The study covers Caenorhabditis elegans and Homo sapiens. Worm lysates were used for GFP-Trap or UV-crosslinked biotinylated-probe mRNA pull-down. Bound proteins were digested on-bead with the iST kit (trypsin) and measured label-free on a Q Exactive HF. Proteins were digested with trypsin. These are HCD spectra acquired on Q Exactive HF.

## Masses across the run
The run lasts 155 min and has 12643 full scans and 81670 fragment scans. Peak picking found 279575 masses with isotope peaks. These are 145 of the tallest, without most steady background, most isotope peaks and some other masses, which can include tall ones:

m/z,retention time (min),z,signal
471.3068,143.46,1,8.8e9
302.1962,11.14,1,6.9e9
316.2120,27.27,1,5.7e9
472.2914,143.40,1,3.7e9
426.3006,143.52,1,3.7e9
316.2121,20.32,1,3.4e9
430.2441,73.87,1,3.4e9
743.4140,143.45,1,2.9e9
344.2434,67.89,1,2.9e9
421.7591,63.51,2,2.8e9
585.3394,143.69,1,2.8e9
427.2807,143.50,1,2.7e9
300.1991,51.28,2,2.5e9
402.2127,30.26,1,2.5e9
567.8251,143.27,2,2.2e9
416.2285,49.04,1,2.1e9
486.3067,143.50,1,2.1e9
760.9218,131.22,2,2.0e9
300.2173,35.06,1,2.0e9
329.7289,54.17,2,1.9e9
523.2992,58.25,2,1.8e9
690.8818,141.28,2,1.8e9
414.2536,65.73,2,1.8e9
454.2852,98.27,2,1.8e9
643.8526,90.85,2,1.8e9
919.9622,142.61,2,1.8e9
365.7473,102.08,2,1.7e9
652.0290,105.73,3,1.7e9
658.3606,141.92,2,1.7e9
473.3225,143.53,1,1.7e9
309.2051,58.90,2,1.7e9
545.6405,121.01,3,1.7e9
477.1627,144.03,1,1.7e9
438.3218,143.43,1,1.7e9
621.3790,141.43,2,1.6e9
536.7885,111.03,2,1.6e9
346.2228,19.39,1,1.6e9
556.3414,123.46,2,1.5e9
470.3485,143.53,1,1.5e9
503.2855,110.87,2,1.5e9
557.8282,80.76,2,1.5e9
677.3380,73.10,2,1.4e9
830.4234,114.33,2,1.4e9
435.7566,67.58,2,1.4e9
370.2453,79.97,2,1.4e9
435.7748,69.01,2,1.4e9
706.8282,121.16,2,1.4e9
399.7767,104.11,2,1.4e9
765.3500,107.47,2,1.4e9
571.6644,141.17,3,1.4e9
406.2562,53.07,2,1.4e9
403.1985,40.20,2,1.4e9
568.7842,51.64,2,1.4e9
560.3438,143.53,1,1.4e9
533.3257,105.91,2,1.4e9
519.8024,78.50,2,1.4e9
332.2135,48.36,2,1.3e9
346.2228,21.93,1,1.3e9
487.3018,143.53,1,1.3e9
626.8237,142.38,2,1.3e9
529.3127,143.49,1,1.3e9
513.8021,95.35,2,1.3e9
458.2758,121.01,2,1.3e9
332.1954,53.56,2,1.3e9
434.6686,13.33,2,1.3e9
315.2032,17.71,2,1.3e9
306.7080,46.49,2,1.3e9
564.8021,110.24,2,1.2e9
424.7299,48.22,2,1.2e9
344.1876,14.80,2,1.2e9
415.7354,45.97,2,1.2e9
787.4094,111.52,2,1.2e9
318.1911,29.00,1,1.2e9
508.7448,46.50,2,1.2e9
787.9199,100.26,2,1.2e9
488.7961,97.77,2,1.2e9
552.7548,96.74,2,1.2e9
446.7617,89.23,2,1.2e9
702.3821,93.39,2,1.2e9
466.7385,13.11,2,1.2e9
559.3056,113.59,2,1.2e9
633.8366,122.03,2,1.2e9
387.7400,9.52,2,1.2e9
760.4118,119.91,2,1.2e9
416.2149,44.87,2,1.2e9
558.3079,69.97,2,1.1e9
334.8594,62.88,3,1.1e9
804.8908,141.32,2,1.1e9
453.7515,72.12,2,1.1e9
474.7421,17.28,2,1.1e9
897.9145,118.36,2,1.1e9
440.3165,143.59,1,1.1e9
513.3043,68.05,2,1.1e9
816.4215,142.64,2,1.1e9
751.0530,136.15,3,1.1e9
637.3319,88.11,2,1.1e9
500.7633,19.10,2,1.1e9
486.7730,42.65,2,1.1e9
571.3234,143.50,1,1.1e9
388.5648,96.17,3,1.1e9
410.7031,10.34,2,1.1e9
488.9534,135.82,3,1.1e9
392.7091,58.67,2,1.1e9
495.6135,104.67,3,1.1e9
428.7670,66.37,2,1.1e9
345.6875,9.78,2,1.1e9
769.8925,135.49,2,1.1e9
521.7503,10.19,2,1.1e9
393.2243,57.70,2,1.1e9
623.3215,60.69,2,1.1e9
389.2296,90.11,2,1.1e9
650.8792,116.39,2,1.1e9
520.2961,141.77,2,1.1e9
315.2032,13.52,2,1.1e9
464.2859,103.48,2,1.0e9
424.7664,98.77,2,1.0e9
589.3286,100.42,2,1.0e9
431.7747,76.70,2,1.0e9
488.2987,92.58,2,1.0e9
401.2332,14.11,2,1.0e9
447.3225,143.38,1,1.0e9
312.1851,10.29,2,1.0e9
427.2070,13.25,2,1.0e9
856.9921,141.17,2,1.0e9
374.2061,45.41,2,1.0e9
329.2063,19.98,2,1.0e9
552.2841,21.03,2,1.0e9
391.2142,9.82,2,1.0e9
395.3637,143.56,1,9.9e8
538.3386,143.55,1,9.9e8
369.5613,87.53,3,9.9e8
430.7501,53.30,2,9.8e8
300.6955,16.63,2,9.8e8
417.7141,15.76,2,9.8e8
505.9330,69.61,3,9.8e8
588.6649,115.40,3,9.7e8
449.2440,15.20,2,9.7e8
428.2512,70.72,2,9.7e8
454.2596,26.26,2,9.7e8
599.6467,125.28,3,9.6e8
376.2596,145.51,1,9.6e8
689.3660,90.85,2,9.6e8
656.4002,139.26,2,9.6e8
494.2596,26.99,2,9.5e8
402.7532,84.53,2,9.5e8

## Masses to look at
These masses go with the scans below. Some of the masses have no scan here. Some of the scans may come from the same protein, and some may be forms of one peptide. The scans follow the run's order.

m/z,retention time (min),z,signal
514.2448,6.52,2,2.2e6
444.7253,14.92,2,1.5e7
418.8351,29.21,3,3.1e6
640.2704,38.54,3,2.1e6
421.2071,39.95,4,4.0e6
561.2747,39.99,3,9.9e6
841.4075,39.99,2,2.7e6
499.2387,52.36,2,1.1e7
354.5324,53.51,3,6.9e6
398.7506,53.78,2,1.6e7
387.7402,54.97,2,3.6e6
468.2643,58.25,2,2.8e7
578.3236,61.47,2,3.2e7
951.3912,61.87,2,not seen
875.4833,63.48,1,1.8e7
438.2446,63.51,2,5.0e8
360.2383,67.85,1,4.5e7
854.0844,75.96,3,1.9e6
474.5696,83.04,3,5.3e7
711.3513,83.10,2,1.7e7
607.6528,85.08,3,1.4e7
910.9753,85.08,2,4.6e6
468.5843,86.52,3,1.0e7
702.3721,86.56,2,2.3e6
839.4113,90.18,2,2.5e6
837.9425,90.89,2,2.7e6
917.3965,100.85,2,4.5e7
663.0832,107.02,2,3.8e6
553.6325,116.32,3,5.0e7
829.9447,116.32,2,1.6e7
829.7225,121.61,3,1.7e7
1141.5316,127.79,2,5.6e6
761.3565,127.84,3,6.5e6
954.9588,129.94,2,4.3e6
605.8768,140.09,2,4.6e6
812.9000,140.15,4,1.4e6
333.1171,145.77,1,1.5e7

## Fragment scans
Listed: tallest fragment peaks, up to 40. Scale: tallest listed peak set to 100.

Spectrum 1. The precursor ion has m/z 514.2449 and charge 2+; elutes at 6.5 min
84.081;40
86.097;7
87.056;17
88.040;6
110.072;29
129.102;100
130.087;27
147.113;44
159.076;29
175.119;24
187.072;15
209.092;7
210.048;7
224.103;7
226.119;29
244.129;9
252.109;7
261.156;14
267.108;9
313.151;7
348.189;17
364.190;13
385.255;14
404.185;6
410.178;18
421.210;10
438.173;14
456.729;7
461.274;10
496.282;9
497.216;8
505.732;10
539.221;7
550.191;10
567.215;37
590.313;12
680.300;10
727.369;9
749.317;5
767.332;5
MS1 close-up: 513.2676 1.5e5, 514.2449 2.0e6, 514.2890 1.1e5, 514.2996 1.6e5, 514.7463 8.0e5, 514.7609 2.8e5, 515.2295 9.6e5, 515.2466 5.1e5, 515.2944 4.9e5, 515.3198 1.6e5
ID: DANHEISNK
How sure: 99%
Other possibilities: none
Fragment matches: 147.113 = y1, 261.156 = y2, 348.189 = y3, 461.274 = y4, 590.313 = y5, 727.369 = y6, 364.190 = y6++, 421.210 = y7++, 456.729 = y8++, 187.072 = b2, 438.173 = b4, 567.215 = b5, 680.300 = b6, 767.332 = b7, 129.102 = y1-H2O, 130.087 = y1-NH3, 244.129 = y2-NH3, 550.191 = b5-NH3, 749.317 = b7-H2O, 88.040 = a1, 159.076 = a2, 410.178 = a4, 539.221 = a5, 505.732 = prec-NH3++, 252.109 = internal NH, 267.108 = internal HE, 84.081 = K-NH3 immonium, 86.097 = L/I immonium, 87.056 = N immonium, 110.072 = H immonium

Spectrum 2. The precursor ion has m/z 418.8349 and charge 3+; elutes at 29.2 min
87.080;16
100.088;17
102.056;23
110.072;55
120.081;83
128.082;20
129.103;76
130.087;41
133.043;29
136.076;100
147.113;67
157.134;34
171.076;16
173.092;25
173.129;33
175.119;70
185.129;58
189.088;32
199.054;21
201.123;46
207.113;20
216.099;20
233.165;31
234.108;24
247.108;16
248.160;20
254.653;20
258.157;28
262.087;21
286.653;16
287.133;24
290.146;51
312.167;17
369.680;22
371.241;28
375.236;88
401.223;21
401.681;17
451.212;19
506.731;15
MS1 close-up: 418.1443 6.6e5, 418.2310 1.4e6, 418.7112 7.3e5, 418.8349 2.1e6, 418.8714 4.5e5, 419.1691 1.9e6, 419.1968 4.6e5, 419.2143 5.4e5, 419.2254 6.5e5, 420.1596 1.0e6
ID: C[+57.0215]EYDDHIM[+15.9949]R
How sure: 90%
Other possibilities: none
Fragment matches: 175.119 = y1, 286.653 = y4++, 401.681 = y6++, 258.157 = y2-CH4SO, 371.241 = y3-CH4SO, 254.653 = y4-CH4SO++, 369.680 = y6-CH4SO++, 133.043 = a1, 262.087 = a2, 102.056 = E immonium, 110.072 = H immonium, 136.076 = Y immonium

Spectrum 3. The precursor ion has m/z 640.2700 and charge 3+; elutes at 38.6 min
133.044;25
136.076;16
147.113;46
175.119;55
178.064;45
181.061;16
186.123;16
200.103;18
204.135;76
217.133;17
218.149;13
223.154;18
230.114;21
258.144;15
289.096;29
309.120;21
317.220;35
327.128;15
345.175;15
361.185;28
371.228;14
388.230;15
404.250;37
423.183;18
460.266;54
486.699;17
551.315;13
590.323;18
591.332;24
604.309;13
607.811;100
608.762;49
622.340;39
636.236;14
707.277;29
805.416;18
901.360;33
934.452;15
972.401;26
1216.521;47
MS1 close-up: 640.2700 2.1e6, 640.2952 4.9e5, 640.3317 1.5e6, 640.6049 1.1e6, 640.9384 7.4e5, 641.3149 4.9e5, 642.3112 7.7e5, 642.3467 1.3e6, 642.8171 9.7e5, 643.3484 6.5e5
ID: C[+57.0215]QTQNAPFAGHAC[+57.0215]DGER
How sure: 99%
Other possibilities: none
Fragment matches: 175.119 = y1, 361.185 = y3, 636.236 = y5, 707.277 = y6, 901.360 = y8, 972.401 = y9, 486.699 = y9++, 1216.521 = y11, 608.762 = y11++, 289.096 = b2, 133.044 = a1

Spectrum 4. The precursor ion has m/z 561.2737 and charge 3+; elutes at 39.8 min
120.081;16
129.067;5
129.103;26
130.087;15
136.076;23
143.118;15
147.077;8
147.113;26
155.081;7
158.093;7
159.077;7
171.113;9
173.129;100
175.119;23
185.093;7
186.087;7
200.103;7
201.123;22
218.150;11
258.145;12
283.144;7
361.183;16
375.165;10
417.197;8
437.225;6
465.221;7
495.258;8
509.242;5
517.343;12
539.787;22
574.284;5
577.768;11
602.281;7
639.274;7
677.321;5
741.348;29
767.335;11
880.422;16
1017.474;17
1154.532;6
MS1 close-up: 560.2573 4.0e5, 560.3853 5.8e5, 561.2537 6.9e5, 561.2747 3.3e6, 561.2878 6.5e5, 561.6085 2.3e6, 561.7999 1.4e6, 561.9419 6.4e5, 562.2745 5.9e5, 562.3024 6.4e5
ID: SLGAAQHHLQYDADR
How sure: 99%
Other possibilities: none
Fragment matches: 175.119 = y1, 361.183 = y3, 639.274 = y5, 767.335 = y6, 880.422 = y7, 1017.474 = y8, 509.242 = y8++, 1154.532 = y9, 577.768 = y9++, 677.321 = y11++, 741.348 = y13++, 201.123 = b2, 258.145 = b3, 158.093 = y1-NH3, 375.165 = y6-H2O++, 173.129 = a2, 129.067 = internal GA, 143.118 = internal LG-CO, 171.113 = internal LG, 200.103 = internal AQ, 136.076 = Y immonium

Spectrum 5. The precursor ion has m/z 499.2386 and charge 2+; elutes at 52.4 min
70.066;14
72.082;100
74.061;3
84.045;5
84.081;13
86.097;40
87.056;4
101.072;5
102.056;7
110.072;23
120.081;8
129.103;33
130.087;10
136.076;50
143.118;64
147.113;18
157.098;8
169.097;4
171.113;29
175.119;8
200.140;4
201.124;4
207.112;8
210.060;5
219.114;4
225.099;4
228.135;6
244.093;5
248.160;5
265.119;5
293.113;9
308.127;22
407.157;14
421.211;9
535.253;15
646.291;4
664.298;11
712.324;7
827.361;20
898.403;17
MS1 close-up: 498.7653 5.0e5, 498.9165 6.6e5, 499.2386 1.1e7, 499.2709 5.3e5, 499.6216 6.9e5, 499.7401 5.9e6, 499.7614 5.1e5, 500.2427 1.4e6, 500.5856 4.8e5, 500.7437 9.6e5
ID: VAYEN[+0.9840]LC[+57.0215]K
How sure: 65%
Other possibilities: other - 35%
Fragment matches: 147.113 = y1, 535.253 = y4, 664.298 = y5, 827.361 = y6, 898.403 = y7, 171.113 = b2, 129.103 = y1-H2O, 130.087 = y1-NH3, 646.291 = y5-H2O, 143.118 = a2, 265.119 = internal YE-CO, 293.113 = internal YE, 72.082 = V immonium, 84.045 = E-H2O immonium, 84.081 = K-NH3 immonium, 86.097 = L/I immonium, 102.056 = E immonium, 136.076 = Y immonium

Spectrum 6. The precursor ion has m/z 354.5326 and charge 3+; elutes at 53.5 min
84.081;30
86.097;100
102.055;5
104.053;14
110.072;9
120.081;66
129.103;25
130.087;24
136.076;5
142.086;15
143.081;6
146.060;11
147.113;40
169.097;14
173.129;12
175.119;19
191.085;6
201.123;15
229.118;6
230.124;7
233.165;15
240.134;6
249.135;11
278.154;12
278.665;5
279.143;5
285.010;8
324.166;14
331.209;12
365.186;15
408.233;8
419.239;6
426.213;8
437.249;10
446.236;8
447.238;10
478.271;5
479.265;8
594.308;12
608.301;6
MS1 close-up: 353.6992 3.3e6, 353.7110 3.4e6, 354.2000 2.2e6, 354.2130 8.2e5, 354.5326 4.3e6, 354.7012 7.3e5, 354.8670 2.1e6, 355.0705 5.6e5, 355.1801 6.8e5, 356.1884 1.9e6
ID: K[+58.0055]HIFLSMK
How sure: 75%
Other possibilities: other - 25%
Fragment matches: 147.113 = y1, 278.154 = y2, 365.186 = y3, 478.271 = y4, 324.166 = b2, 437.249 = b3, 129.103 = y1-H2O, 130.087 = y1-NH3, 419.239 = b3-H2O, 173.129 = internal LS-CO, 201.123 = internal LS, 84.081 = K-NH3 immonium, 86.097 = L/I immonium, 104.053 = M immonium, 110.072 = H immonium, 120.081 = F immonium

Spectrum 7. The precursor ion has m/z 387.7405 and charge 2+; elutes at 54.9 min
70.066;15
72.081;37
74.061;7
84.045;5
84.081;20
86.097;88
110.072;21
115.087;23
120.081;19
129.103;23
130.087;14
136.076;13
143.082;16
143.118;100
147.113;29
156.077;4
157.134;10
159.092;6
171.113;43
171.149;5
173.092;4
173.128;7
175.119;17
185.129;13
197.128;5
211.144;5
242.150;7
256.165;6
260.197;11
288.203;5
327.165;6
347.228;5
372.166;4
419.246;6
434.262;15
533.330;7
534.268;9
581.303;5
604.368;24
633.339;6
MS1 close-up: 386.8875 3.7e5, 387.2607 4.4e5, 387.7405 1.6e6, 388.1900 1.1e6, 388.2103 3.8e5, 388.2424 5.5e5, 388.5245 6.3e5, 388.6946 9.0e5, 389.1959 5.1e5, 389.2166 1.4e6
ID: GLAVSSLK
How sure: 95%
Other possibilities: none
Fragment matches: 147.113 = y1, 260.197 = y2, 347.228 = y3, 434.262 = y4, 533.330 = y5, 604.368 = y6, 171.113 = b2, 242.150 = b3, 129.103 = y1-H2O, 130.087 = y1-NH3, 143.118 = a2, 157.134 = internal LA-CO, 185.129 = internal LA, 72.081 = V immonium, 84.081 = K-NH3 immonium, 86.097 = L/I immonium

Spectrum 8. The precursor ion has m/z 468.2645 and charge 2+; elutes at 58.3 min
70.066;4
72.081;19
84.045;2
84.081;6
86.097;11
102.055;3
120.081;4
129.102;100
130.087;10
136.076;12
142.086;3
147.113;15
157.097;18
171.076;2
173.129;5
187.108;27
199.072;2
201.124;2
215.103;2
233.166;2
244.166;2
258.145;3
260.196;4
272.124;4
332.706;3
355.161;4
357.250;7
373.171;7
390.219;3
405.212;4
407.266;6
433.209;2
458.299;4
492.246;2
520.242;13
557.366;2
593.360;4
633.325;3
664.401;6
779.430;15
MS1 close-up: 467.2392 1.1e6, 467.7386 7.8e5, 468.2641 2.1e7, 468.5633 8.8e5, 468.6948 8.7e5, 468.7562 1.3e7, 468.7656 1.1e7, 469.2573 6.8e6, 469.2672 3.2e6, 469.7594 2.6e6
ID: GVDAK[+58.0055]FIK
How sure: 75%
Other possibilities: other - 25%
Fragment matches: 147.113 = y1, 260.196 = y2, 407.266 = y3, 664.401 = y5, 332.706 = y5++, 779.430 = y6, 390.219 = y6++, 157.097 = b2, 272.124 = b3, 130.087 = y1-NH3, 129.102 = a2, 187.108 = internal VD-CO, 215.103 = internal VD, 258.145 = internal AK[+58.0055], 373.171 = internal DAK[+58.0055], 405.212 = internal AK[+58.0055]F, 520.242 = internal DAK[+58.0055]F, 72.081 = V immonium, 84.081 = K-NH3 immonium, 86.097 = L/I immonium, 120.081 = F immonium

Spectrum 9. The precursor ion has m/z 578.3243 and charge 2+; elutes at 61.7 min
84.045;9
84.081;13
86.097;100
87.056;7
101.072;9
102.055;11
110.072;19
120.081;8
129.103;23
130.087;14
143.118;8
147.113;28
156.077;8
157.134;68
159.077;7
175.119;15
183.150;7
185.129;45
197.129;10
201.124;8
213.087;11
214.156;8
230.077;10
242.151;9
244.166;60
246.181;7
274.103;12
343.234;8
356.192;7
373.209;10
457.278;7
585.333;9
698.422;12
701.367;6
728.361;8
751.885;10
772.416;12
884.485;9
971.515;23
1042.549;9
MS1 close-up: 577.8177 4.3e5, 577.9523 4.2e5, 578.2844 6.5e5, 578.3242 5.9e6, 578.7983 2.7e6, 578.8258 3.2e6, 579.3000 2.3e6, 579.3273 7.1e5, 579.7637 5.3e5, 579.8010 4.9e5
ID: LASGELQNVPK
How sure: 99%
Other possibilities: none
Fragment matches: 147.113 = y1, 244.166 = y2, 343.234 = y3, 457.278 = y4, 585.333 = y5, 698.422 = y6, 884.485 = y8, 971.515 = y9, 1042.549 = y10, 185.129 = b2, 129.103 = y1-H2O, 130.087 = y1-NH3, 157.134 = a2, 159.077 = internal AS, 197.129 = internal VP, 214.156 = internal LQ-CO, 242.151 = internal LQ, 274.103 = internal SGE, 356.192 = internal LQN, 84.045 = E-H2O immonium, 84.081 = K-NH3 immonium, 86.097 = L/I immonium, 87.056 = N immonium, 101.072 = Q immonium, 102.055 = E immonium

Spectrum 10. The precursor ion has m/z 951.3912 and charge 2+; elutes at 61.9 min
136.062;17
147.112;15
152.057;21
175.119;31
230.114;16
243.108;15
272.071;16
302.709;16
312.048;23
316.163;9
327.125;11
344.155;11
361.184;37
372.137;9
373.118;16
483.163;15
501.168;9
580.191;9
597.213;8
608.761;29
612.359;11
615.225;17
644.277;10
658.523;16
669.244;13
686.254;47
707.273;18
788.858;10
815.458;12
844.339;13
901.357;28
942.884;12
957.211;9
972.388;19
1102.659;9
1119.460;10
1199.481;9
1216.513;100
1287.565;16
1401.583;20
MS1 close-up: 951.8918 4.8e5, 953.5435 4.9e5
Compared with scan 3, the neutral mass is about 17.02 Da lighter. The peaks in common include scan 3's y1, y3, y6, y8, y9, y11 and y11++. Moved by the same mass: that scan's b2 to 272.071.
ID: C[+57.0215]Q[-17.0265]TQNAPFAGHAC[+57.0215]DGER
How sure: 65%
Other possibilities: C[+57.0215]QTQ[-17.0265]NAPFAGHAC[+57.0215]DGER - 10%; other - 25%
These differ only in where the modification sits.
Fragment matches under the best match: 175.119 = y1, 361.184 = y3, 707.273 = y6, 844.339 = y7, 901.357 = y8, 972.388 = y9, 1119.460 = y10, 1216.513 = y11, 608.761 = y11++, 1287.565 = y12, 644.277 = y12++, 1401.583 = y13, 272.071 = b2, 373.118 = b3, 501.168 = b4, 615.225 = b5, 686.254 = b6, 344.155 = y3-NH3, 1199.481 = y11-NH3, 483.163 = b4-H2O, 597.213 = b5-H2O, 942.884 = prec-NH3++, 230.114 = internal TQ, 243.108 = internal QN, 316.163 = internal APF

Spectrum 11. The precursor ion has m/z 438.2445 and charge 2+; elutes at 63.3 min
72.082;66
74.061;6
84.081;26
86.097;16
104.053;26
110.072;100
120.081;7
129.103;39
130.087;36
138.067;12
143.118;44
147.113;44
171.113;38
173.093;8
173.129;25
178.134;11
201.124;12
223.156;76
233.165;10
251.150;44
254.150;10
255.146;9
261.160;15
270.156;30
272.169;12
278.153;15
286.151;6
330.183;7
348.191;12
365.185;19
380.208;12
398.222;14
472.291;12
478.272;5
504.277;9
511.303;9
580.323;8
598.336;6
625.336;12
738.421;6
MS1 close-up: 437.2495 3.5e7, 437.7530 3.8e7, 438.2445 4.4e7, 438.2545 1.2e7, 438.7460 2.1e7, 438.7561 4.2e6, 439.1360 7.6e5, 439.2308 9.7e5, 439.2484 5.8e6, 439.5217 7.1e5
ID: HIFLSMK
How sure: 99%
Other possibilities: none
Fragment matches: 147.113 = y1, 278.153 = y2, 365.185 = y3, 478.272 = y4, 625.336 = y5, 738.421 = y6, 251.150 = b2, 398.222 = b3, 511.303 = b4, 598.336 = b5, 129.103 = y1-H2O, 130.087 = y1-NH3, 380.208 = b3-H2O, 580.323 = b5-H2O, 223.156 = a2, 173.129 = internal LS-CO, 201.124 = internal LS, 233.165 = internal IF-CO, 261.160 = internal IF, 330.183 = internal FLS-H2O, 348.191 = internal FLS, 84.081 = K-NH3 immonium, 86.097 = L/I immonium, 104.053 = M immonium, 110.072 = H immonium, 120.081 = F immonium

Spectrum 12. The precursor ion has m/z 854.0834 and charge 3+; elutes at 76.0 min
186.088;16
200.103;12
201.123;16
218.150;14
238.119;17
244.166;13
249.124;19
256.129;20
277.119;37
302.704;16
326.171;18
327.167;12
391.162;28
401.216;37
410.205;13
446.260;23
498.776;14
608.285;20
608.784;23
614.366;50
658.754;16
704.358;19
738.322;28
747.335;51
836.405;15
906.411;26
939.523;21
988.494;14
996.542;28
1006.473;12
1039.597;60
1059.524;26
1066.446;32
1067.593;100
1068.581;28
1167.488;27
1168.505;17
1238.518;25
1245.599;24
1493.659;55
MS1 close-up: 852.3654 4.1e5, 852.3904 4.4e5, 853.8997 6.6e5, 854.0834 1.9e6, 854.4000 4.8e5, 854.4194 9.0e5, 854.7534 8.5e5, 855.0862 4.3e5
ID: RTVVSAPIDGAPGTATC[+57.0215]SDTTTPER
How sure: 90%
Other possibilities: none
Fragment matches: 401.216 = y3, 704.358 = y6, 906.411 = y8, 1066.446 = y9, 1167.488 = y10, 1238.518 = y11, 1493.659 = y14, 747.335 = y14++, 614.366 = b6, 939.523 = b9, 996.542 = b10, 498.776 = b10++, 1067.593 = b11, 738.322 = y14-H2O++, 201.123 = internal TV, 238.119 = internal SAP-H2O, 256.129 = internal SAP, 326.171 = internal PID, 327.167 = internal APGT

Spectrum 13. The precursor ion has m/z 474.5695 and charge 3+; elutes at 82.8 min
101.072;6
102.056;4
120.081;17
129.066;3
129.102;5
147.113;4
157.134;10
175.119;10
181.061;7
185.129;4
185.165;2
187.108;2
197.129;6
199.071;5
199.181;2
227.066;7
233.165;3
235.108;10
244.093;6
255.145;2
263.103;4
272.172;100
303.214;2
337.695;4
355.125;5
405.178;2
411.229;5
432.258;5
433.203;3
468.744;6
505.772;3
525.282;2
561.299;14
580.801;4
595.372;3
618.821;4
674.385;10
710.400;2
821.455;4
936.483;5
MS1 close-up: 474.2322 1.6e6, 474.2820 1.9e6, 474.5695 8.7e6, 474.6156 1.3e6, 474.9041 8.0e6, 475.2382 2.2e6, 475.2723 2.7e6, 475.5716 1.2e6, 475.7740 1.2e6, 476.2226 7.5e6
ID: EDQIDFLEERK
How sure: 99%
Other possibilities: none
Fragment matches: 147.113 = y1, 303.214 = y2, 432.258 = y3, 561.299 = y4, 674.385 = y5, 337.695 = y5++, 821.455 = y6, 411.229 = y6++, 936.483 = y7, 468.744 = y7++, 525.282 = y8++, 129.102 = y1-H2O, 580.801 = y9-NH3++, 227.066 = b2-H2O, 355.125 = b3-H2O, 102.056 = a1, 101.072 = Q immonium, 120.081 = F immonium

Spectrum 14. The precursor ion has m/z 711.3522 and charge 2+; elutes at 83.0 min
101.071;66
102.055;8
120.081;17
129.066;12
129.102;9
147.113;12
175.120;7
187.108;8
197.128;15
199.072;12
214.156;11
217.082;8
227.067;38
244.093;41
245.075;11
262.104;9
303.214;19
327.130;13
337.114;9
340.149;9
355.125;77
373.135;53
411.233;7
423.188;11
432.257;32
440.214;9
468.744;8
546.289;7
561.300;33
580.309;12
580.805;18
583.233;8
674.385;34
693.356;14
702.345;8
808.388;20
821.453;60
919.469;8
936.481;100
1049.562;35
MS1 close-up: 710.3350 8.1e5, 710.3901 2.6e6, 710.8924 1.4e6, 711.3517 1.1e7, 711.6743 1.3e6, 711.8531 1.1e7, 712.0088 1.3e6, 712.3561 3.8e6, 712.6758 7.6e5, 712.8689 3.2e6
Same neutral mass as scan 13, in a different charge state and at about the same time. Shared peaks include that scan's y2, y3, y4, y5, y6, y6++, y7 and y7++.
ID: EDQIDFLEERK
How sure: 99%
Other possibilities: none
Fragment matches: 147.113 = y1, 303.214 = y2, 432.257 = y3, 561.300 = y4, 674.385 = y5, 821.453 = y6, 411.233 = y6++, 936.481 = y7, 468.744 = y7++, 1049.562 = y8, 245.075 = b2, 373.135 = b3, 129.102 = y1-H2O, 580.309 = y9-H2O++, 580.805 = y9-NH3++, 227.067 = b2-H2O, 355.125 = b3-H2O, 583.233 = b5-H2O, 102.055 = a1, 217.082 = a2, 702.345 = prec-H2O++, 244.093 = internal DQ, 101.071 = Q immonium, 120.081 = F immonium

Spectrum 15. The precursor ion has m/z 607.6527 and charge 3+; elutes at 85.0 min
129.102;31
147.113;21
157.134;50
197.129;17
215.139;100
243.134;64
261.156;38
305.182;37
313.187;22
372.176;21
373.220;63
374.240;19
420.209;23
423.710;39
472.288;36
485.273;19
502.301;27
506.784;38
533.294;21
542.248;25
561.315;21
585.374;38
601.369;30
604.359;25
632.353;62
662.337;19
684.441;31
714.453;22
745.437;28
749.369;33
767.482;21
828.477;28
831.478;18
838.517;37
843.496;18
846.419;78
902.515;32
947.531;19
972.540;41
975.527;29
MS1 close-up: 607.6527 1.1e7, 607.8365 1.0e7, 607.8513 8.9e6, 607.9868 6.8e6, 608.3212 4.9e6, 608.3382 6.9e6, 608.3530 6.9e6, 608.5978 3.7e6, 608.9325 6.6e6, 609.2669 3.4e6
ID: IRYQALTEPSELDTGK
How sure: 99%
Other possibilities: none
Fragment matches: 147.113 = y1, 305.182 = y3, 420.209 = y4, 533.294 = y5, 662.337 = y6, 749.369 = y7, 846.419 = y8, 423.710 = y8++, 561.315 = b4, 632.353 = b5, 745.437 = b6, 373.220 = b6++, 975.527 = b8, 129.102 = y1-H2O, 828.477 = b7-H2O, 604.359 = a5, 947.531 = a8, 313.187 = internal QAL, 542.248 = internal PSELD

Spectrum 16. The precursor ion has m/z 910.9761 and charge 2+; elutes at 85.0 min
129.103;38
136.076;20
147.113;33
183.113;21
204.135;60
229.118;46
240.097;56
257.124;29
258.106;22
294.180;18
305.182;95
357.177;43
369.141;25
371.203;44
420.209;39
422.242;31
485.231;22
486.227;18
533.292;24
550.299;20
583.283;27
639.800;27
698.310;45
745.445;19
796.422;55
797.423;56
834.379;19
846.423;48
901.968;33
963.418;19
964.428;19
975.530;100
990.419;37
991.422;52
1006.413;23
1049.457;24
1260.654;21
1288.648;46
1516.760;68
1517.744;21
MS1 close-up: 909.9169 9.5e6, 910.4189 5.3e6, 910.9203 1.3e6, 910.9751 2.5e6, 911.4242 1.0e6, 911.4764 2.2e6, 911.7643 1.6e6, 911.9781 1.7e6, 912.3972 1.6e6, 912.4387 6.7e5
Same neutral mass as scan 15, at another charge and at about the same time. Recurring here: scan 15's b6, b8, y1, y3, y4, y5 and y8.
ID: IRYQALTEPSELDTGK
How sure: 99%
Other possibilities: none
Fragment matches: 147.113 = y1, 204.135 = y2, 305.182 = y3, 420.209 = y4, 533.292 = y5, 846.423 = y8, 1260.654 = y12, 745.445 = b6, 975.530 = b8, 1288.648 = b11, 1516.760 = b13, 129.103 = y1-H2O, 901.968 = prec-H2O++, 229.118 = internal LD, 136.076 = Y immonium

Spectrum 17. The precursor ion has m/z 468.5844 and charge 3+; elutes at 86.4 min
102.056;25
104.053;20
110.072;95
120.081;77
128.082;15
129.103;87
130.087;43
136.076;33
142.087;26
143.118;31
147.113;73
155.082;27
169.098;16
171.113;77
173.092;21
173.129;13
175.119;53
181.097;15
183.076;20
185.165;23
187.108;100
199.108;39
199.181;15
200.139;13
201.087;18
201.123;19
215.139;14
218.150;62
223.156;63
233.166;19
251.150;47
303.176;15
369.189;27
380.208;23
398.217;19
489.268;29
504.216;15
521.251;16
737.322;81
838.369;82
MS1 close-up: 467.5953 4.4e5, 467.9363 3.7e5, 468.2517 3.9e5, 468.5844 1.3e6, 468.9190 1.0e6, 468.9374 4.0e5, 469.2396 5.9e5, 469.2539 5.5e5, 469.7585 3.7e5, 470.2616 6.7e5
ID: HIFLSMK[+58.0055]GVDAK
How sure: 35%
Other possibilities: other - 65%
Fragment matches: 147.113 = y1, 218.150 = y2, 489.268 = y5, 251.150 = b2, 398.217 = b3, 129.103 = y1-H2O, 130.087 = y1-NH3, 200.139 = y2-H2O, 201.123 = y2-NH3, 380.208 = b3-H2O, 223.156 = a2, 104.053 = M immonium, 110.072 = H immonium, 120.081 = F immonium

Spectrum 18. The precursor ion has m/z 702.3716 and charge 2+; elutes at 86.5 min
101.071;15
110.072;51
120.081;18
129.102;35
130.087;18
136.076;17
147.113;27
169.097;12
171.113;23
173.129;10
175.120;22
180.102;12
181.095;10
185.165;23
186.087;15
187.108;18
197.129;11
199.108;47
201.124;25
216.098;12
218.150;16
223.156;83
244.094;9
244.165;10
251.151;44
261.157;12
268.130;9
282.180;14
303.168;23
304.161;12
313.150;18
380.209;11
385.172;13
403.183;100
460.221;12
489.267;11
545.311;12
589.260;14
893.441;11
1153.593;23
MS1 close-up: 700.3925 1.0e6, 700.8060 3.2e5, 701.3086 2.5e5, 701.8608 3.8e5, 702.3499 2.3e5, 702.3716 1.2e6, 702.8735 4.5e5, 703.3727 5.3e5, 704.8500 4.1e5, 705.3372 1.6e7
ID: HIFLSMK[+58.0055]GVDAK
How sure: 35%
Other possibilities: other - 65%
Fragment matches: 147.113 = y1, 218.150 = y2, 489.267 = y5, 893.441 = y8, 1153.593 = y10, 251.151 = b2, 129.102 = y1-H2O, 130.087 = y1-NH3, 201.124 = y2-NH3, 380.209 = b3-H2O, 223.156 = a2, 110.072 = H immonium, 120.081 = F immonium

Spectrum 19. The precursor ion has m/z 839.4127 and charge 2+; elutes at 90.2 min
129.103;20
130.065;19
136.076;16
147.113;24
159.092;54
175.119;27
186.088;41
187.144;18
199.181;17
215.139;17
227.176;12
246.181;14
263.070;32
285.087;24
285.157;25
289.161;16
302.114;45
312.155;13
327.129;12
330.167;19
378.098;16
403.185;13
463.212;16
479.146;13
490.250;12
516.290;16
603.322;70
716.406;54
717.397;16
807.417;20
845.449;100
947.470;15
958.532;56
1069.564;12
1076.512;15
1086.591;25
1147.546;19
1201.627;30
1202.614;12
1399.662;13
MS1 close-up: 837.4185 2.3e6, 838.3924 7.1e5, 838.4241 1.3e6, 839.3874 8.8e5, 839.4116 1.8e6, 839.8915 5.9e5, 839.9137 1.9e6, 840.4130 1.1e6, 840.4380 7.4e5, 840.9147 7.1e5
ID: ITDM[+15.9949]DQIEISNLNR
How sure: 99%
Other possibilities: none
Fragment matches: 175.119 = y1, 289.161 = y2, 516.290 = y4, 603.322 = y5, 716.406 = y6, 845.449 = y7, 958.532 = y8, 1086.591 = y9, 1201.627 = y10, 215.139 = b2, 330.167 = b3, 1069.564 = y9-NH3, 312.155 = b3-H2O, 187.144 = a2, 263.070 = internal DM[+15.9949], 378.098 = internal DM[+15.9949]D, 479.146 = internal TDM[+15.9949]D

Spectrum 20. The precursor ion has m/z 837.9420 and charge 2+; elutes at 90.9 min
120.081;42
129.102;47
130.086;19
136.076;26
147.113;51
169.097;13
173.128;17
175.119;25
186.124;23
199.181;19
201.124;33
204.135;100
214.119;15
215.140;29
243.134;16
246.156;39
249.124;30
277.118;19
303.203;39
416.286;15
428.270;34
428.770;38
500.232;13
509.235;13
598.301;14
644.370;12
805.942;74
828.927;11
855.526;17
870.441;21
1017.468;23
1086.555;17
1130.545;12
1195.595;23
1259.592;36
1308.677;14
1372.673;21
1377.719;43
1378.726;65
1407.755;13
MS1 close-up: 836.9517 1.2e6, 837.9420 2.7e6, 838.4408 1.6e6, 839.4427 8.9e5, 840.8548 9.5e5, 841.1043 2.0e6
ID: EILNREDM[+15.9949]IELVGK
How sure: 99%
Other possibilities: none
Fragment matches: 147.113 = y1, 204.135 = y2, 303.203 = y3, 416.286 = y4, 243.134 = b2, 870.441 = b7, 1017.468 = b8, 509.235 = b8++, 1130.545 = b9, 1259.592 = b10, 1372.673 = b11, 129.102 = y1-H2O, 130.086 = y1-NH3, 186.124 = y2-H2O, 500.232 = b8-H2O++, 1195.595 = b10-CH4SO, 1308.677 = b11-CH4SO, 1407.755 = b12-CH4SO, 215.140 = a2, 805.942 = prec-CH4SO++, 828.927 = prec-H2O++

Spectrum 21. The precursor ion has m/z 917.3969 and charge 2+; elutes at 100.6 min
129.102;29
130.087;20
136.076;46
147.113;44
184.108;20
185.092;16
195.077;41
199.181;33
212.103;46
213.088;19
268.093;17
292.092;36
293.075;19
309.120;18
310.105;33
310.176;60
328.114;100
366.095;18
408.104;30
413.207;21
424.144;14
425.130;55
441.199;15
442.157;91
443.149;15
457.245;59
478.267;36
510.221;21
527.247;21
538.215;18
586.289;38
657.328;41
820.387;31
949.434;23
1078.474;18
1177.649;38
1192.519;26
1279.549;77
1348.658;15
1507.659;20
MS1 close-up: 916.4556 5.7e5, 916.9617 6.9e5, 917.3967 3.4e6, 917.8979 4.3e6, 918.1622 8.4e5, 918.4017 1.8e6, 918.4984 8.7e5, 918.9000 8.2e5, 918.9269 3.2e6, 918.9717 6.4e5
ID: NPDDISNEEYAEFYK
How sure: 99%
Other possibilities: none
Fragment matches: 147.113 = y1, 310.176 = y2, 457.245 = y3, 586.289 = y4, 657.328 = y5, 820.387 = y6, 949.434 = y7, 1078.474 = y8, 1192.519 = y9, 1279.549 = y10, 1507.659 = y12, 212.103 = b2, 442.157 = b4, 129.102 = y1-H2O, 130.087 = y1-NH3, 195.077 = b2-NH3, 309.120 = b3-H2O, 310.105 = b3-NH3, 424.144 = b4-H2O, 425.130 = b4-NH3, 538.215 = b5-NH3, 184.108 = a2, 185.092 = internal PD-CO, 213.088 = internal PD, 328.114 = internal PDD, 441.199 = internal PDDI, 136.076 = Y immonium

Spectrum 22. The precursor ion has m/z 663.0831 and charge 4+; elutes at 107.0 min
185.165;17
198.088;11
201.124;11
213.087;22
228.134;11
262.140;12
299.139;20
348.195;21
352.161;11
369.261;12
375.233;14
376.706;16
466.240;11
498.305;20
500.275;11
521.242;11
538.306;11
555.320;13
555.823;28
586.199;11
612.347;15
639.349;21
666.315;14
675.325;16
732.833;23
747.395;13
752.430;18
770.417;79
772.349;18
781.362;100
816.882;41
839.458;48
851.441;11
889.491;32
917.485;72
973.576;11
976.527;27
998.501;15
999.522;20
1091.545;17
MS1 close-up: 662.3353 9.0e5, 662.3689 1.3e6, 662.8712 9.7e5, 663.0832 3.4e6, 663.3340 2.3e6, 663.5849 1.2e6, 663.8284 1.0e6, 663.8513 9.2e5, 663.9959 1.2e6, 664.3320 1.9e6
ID: RLVENTGFVAPDEEDHSLTYSIR isolated at M+1
How sure: 99%
Other possibilities: none
Fragment matches: 375.233 = y3, 538.306 = y4, 639.349 = y5, 752.430 = y6, 839.458 = y7, 976.527 = y8, 1091.545 = y9, 675.325 = y11++, 732.833 = y12++, 781.362 = y13++, 521.242 = y13+++, 816.882 = y14++, 369.261 = b3, 498.305 = b4, 612.347 = b5, 770.417 = b7, 917.485 = b8, 666.315 = y11-H2O++, 772.349 = y13-H2O++, 348.195 = b6-H2O++, 376.706 = b7-H2O++, 999.522 = b9-NH3, 500.275 = b9-NH3++, 889.491 = a8, 201.124 = internal SL, 213.087 = internal PD, 586.199 = internal PDEED

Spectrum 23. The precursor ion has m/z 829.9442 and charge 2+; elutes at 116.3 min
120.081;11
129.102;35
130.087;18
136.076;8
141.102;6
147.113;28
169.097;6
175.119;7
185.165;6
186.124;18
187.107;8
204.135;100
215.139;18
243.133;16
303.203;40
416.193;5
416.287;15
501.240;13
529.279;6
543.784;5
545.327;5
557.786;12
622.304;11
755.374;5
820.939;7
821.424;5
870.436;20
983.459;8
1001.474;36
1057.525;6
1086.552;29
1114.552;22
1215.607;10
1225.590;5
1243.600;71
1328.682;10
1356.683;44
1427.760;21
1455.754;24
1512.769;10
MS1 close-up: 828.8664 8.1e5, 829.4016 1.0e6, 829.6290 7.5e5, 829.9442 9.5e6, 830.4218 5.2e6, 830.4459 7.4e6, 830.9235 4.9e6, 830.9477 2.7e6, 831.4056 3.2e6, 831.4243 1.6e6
Relative to scan 20, the neutral mass is about 16.00 Da lighter. The peaks in common include scan 20's b2, b7, y1, y2, y3 and y4. Shifted by that mass, divided by the ion's charge: scan 20's b8 to 1001.474, b8++ to 501.240, b9 to 1114.552, b10 to 1243.600, b11 to 1356.683.
ID: EILNREDMIELVGK
How sure: 99%
Other possibilities: none
Fragment matches: 147.113 = y1, 204.135 = y2, 303.203 = y3, 416.287 = y4, 545.327 = y5, 243.133 = b2, 870.436 = b7, 1001.474 = b8, 501.240 = b8++, 1114.552 = b9, 557.786 = b9++, 1243.600 = b10, 622.304 = b10++, 1356.683 = b11, 1455.754 = b12, 1512.769 = b13, 129.102 = y1-H2O, 130.087 = y1-NH3, 186.124 = y2-H2O, 187.107 = y2-NH3, 983.459 = b8-H2O, 1225.590 = b10-H2O, 215.139 = a2, 1215.607 = a10, 1328.682 = a11, 1427.760 = a12, 820.939 = prec-H2O++, 821.424 = prec-NH3++

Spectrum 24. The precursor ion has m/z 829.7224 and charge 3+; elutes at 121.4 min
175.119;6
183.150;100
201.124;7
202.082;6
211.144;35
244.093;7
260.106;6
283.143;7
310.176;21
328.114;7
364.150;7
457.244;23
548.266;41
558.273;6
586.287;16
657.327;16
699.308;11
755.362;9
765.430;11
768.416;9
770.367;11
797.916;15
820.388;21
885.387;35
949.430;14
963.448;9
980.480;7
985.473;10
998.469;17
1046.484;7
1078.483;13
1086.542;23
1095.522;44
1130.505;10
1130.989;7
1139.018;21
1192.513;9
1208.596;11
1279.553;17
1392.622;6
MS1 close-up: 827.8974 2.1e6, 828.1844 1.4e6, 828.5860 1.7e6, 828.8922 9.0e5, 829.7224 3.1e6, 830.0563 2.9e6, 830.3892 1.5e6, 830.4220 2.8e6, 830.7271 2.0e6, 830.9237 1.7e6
Compared with scan 21, the neutral mass is about 653.37 Da heavier. The peaks in common include that scan's y3, y4, y5, y6, y7, y8, y9 and y10. Moved by the same mass: scan 21's b4 to 1095.522 (b9 here).
ID: PIWTRNPDDISNEEYAEFYK
How sure: 99%
Other possibilities: none
Fragment matches: 310.176 = y2, 457.244 = y3, 586.287 = y4, 657.327 = y5, 820.388 = y6, 949.430 = y7, 1078.483 = y8, 1192.513 = y9, 1279.553 = y10, 1392.622 = y11, 1139.018 = y18++, 211.144 = b2, 768.416 = b6, 1095.522 = b9, 548.266 = b9++, 1208.596 = b10, 1130.505 = y18-NH3++, 183.150 = a2, 201.124 = internal IS, 202.082 = internal SN, 244.093 = internal NE, 328.114 = internal PDD, 364.150 = internal EYA

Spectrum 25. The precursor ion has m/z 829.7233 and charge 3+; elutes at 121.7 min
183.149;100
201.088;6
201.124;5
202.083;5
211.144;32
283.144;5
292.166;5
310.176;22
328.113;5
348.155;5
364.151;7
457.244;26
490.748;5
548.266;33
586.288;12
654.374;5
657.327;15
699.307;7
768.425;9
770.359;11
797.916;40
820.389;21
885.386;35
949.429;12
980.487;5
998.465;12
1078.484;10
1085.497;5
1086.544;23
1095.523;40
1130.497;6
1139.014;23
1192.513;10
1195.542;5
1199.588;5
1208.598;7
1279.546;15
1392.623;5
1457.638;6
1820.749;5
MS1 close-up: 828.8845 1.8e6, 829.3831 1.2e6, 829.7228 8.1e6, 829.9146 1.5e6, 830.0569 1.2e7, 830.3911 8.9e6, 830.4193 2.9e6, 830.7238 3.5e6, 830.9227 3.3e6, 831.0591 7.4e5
The same precursor as scan 24 and at about the same time. Recurring here: scan 24's y5, y6, y7, y8, y9, y10, y11 and y18++.
ID: PIWTRNPDDISNEEYAEFYK
How sure: 99%
Other possibilities: none
Fragment matches: 310.176 = y2, 457.244 = y3, 586.288 = y4, 657.327 = y5, 820.389 = y6, 949.429 = y7, 1078.484 = y8, 1192.513 = y9, 1279.546 = y10, 1392.623 = y11, 1139.014 = y18++, 1195.542 = y19++, 211.144 = b2, 654.374 = b5, 768.425 = b6, 980.487 = b8, 490.748 = b8++, 1095.523 = b9, 548.266 = b9++, 1208.598 = b10, 292.166 = y2-H2O, 1130.497 = y18-NH3++, 183.149 = a2, 201.088 = internal AE, 201.124 = internal IS, 202.083 = internal SN, 328.113 = internal PDD, 348.155 = internal AEF, 364.151 = internal EYA

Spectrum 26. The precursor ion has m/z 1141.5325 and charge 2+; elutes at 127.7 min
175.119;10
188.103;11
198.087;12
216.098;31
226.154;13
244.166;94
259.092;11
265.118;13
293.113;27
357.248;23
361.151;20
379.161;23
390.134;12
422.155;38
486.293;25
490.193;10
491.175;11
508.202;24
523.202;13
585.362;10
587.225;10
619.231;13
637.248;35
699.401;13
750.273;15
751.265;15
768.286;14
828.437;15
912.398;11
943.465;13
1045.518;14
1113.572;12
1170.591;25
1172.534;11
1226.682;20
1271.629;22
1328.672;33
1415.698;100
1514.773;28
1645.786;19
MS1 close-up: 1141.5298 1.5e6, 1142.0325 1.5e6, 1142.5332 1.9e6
ID: NTYEEMVSGTGGLDENVELPK
How sure: 99%
Other possibilities: none
Fragment matches: 244.166 = y2, 357.248 = y3, 486.293 = y4, 585.362 = y5, 699.401 = y6, 828.437 = y7, 943.465 = y8, 1113.572 = y10, 1170.591 = y11, 1271.629 = y12, 1328.672 = y13, 1415.698 = y14, 1514.773 = y15, 1645.786 = y16, 216.098 = b2, 379.161 = b3, 508.202 = b4, 637.248 = b5, 768.286 = b6, 226.154 = y2-H2O, 198.087 = b2-H2O, 361.151 = b3-H2O, 490.193 = b4-H2O, 491.175 = b4-NH3, 619.231 = b5-H2O, 750.273 = b6-H2O, 751.265 = b6-NH3, 188.103 = a2, 259.092 = internal EE, 265.118 = internal TY, 293.113 = internal YE, 390.134 = internal EEM, 422.155 = internal YEE, 523.202 = internal TYEE

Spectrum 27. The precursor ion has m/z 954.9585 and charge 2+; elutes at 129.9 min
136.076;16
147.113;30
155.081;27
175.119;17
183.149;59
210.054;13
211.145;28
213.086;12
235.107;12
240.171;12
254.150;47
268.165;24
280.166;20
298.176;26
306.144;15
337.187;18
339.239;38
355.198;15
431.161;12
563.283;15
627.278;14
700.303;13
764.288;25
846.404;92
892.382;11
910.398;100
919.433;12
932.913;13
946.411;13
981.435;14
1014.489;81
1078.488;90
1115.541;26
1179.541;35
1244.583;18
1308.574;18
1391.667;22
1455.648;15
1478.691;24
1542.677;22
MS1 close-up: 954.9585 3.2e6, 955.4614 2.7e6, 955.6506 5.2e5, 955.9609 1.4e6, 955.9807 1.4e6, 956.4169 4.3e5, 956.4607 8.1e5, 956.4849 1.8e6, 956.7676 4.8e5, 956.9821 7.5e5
ID: VGPLSFETPAPGEM[+15.9949]AFDK
How sure: 90%
Other possibilities: VGPLSFETPAP[+15.9949]GEMAFDK - 5%
These differ only in where the modification sits.
Fragment matches under the best match: 147.113 = y1, 627.278 = y5, 910.398 = y8, 981.435 = y9, 1078.488 = y10, 1179.541 = y11, 1308.574 = y12, 1455.648 = y13, 1542.677 = y14, 254.150 = b3, 563.283 = y5-CH4SO, 846.404 = y8-CH4SO, 892.382 = y8-H2O, 1014.489 = y10-CH4SO, 1115.541 = y11-CH4SO, 1244.583 = y12-CH4SO, 268.165 = internal GPL, 280.166 = internal PLS-H2O, 298.176 = internal PLS, 355.198 = internal GPLS, 431.161 = internal PGEM[+15.9949]

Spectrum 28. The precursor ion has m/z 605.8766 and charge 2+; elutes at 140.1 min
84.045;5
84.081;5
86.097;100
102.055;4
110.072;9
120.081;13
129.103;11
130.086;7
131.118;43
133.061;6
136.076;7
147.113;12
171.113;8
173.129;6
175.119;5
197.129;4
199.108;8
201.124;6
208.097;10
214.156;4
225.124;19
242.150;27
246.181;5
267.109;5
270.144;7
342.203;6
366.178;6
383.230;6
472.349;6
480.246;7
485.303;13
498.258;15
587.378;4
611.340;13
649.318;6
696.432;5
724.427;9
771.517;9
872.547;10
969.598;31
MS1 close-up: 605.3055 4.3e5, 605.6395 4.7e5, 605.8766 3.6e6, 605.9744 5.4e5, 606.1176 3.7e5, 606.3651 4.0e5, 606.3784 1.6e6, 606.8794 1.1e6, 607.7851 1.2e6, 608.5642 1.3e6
ID: LQPTALDLLVK
How sure: 99%
Other possibilities: none
Fragment matches: 147.113 = y1, 246.181 = y2, 472.349 = y4, 587.378 = y5, 872.547 = y8, 969.598 = y9, 485.303 = y9++, 242.150 = b2, 129.103 = y1-H2O, 130.086 = y1-NH3, 225.124 = b2-NH3, 214.156 = a2, 171.113 = internal PT-CO, 199.108 = internal PT, 270.144 = internal PTA, 342.203 = internal LDL, 383.230 = internal PTAL, 498.258 = internal PTALD, 611.340 = internal PTALDL, 84.045 = Q-NH3 immonium, 84.081 = K-NH3 immonium, 86.097 = L/I immonium

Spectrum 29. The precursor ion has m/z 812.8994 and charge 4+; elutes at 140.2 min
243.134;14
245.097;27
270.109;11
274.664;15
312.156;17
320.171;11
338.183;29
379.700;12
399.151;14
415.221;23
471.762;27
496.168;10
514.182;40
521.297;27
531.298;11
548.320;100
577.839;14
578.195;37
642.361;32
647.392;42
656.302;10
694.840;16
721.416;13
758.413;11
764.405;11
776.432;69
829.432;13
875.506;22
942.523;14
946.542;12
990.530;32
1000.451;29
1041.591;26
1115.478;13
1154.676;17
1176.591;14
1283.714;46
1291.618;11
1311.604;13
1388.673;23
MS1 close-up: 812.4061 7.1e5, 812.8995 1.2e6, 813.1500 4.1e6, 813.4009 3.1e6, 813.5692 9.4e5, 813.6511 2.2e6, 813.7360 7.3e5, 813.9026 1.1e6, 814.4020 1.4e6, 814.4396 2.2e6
ID: SLHPSVHALVLEPM[+15.9949]MSDPDGEDVEVPYIR
How sure: 90%
Other possibilities: SLHPSVHALVLEPMM[+15.9949]SDPDGEDVEVPYIR - 5%
These differ only in where the modification sits.
Fragment matches under the best match: 548.320 = y4, 274.664 = y4++, 647.392 = y5, 776.432 = y6, 875.506 = y7, 990.530 = y8, 1176.591 = y10, 1291.618 = y11, 1388.673 = y12, 694.840 = y12++, 338.183 = b3, 379.700 = b7++, 829.432 = b8, 415.221 = b8++, 942.523 = b9, 471.762 = b9++, 1041.591 = b10, 521.297 = b10++, 1154.676 = b11, 577.839 = b11++, 1283.714 = b12, 642.361 = b12++, 764.405 = b14++, 531.298 = y4-NH3, 320.171 = b3-H2O, 243.134 = internal LE, 245.097 = internal PM[+15.9949], 270.109 = internal PDG, 399.151 = internal PDGE, 514.182 = internal PDGED, 578.195 = internal PM[+15.9949]MSD

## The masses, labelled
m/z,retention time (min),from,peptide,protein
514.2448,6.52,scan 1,DANHEISNK,spg-7
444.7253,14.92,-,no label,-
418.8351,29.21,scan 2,C[+57.0215]EYDDHIM[+15.9949]R,ndub-7
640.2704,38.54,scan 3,C[+57.0215]QTQNAPFAGHAC[+57.0215]DGER,ndub-7
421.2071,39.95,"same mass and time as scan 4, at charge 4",SLGAAQHHLQYDADR,spg-7
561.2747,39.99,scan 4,SLGAAQHHLQYDADR,spg-7
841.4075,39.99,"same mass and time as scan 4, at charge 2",SLGAAQHHLQYDADR,spg-7
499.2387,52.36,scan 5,VAYEN[+0.9840]LC[+57.0215]K (uncertain),"hsp-90, if the peptide is right"
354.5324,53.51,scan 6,K[+58.0055]HIFLSMK (uncertain),"rpl-29, if the peptide is right"
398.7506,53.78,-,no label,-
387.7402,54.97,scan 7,GLAVSSLK,Uncharacterized protein (Q9TZE4)
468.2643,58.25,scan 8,GVDAK[+58.0055]FIK (uncertain),"rpl-29, if the peptide is right"
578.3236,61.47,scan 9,LASGELQNVPK,Uncharacterized protein (Q9TZE4)
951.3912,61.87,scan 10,C[+57.0215]Q[-17.0265]TQNAPFAGHAC[+57.0215]DGER (uncertain),"ndub-7, if the peptide is right"
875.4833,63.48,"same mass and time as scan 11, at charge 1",HIFLSMK,rpl-29
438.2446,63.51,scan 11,HIFLSMK,rpl-29
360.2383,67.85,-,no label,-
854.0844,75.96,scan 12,RTVVSAPIDGAPGTATC[+57.0215]SDTTTPER,Secreted protein (Q23258)
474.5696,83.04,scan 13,EDQIDFLEERK,hsp-90
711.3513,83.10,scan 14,EDQIDFLEERK,hsp-90
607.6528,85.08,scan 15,IRYQALTEPSELDTGK,hsp-90
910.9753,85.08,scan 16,IRYQALTEPSELDTGK,hsp-90
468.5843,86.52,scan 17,HIFLSMK[+58.0055]GVDAK (only a guess),"rpl-29, if the peptide is right"
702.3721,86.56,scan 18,HIFLSMK[+58.0055]GVDAK (only a guess),"rpl-29, if the peptide is right"
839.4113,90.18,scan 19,ITDM[+15.9949]DQIEISNLNR,uba-1
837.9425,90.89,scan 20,EILNREDM[+15.9949]IELVGK,spg-7
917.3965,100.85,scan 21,NPDDISNEEYAEFYK,hsp-90
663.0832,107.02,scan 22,RLVENTGFVAPDEEDHSLTYSIR isolated at M+1,wdr-46
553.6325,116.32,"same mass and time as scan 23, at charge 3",EILNREDMIELVGK,spg-7
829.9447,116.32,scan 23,EILNREDMIELVGK,spg-7
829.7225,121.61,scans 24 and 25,PIWTRNPDDISNEEYAEFYK,hsp-90
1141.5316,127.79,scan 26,NTYEEMVSGTGGLDENVELPK,spg-7
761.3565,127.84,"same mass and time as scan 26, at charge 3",NTYEEMVSGTGGLDENVELPK,spg-7
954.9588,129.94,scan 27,VGPLSFETPAPGEM[+15.9949]AFDK (site uncertain),spg-7
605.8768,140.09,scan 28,LQPTALDLLVK,ruvb-2
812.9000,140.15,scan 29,SLHPSVHALVLEPM[+15.9949]MSDPDGEDVEVPYIR (site uncertain),uba-1
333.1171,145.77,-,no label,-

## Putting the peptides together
- Scans 1, 4, 20, 23, 26 and 27: 5 peptides of AFG3-like protein spg-7 (spg-7, Q9N3T5). These scans cover residues 201-215, 520-528, 655-672, 719-732 and 739-759 of its 782 residues.
- Scans 2 and 3: 2 peptides of NADH dehydrogenase [ubiquinone] 1 beta subcomplex subunit 7 (ndub-7, P90789). These scans cover residues 72-88 and 94-102 of its 123 residues. Scan 10 may belong here too.
- Scans 7 and 9: 2 peptides of Uncharacterized protein (CELE_W04C9.4, Q9TZE4). These scans cover residues 52-59 and 61-71 of its 150 residues.
- Scans 13, 14, 15, 16, 21, 24 and 25: 4 peptides of Heat shock protein 90 (hsp-90, Q18688). These scans cover residues 47-62, 180-190 and 266-285 of its 702 residues. Scan 5 may belong here too.
- Scans 19 and 29: 2 peptides of E1 ubiquitin-activating enzyme (uba-1, Q27481). These scans cover residues 551-564 and 1082-1110 of its 1113 residues.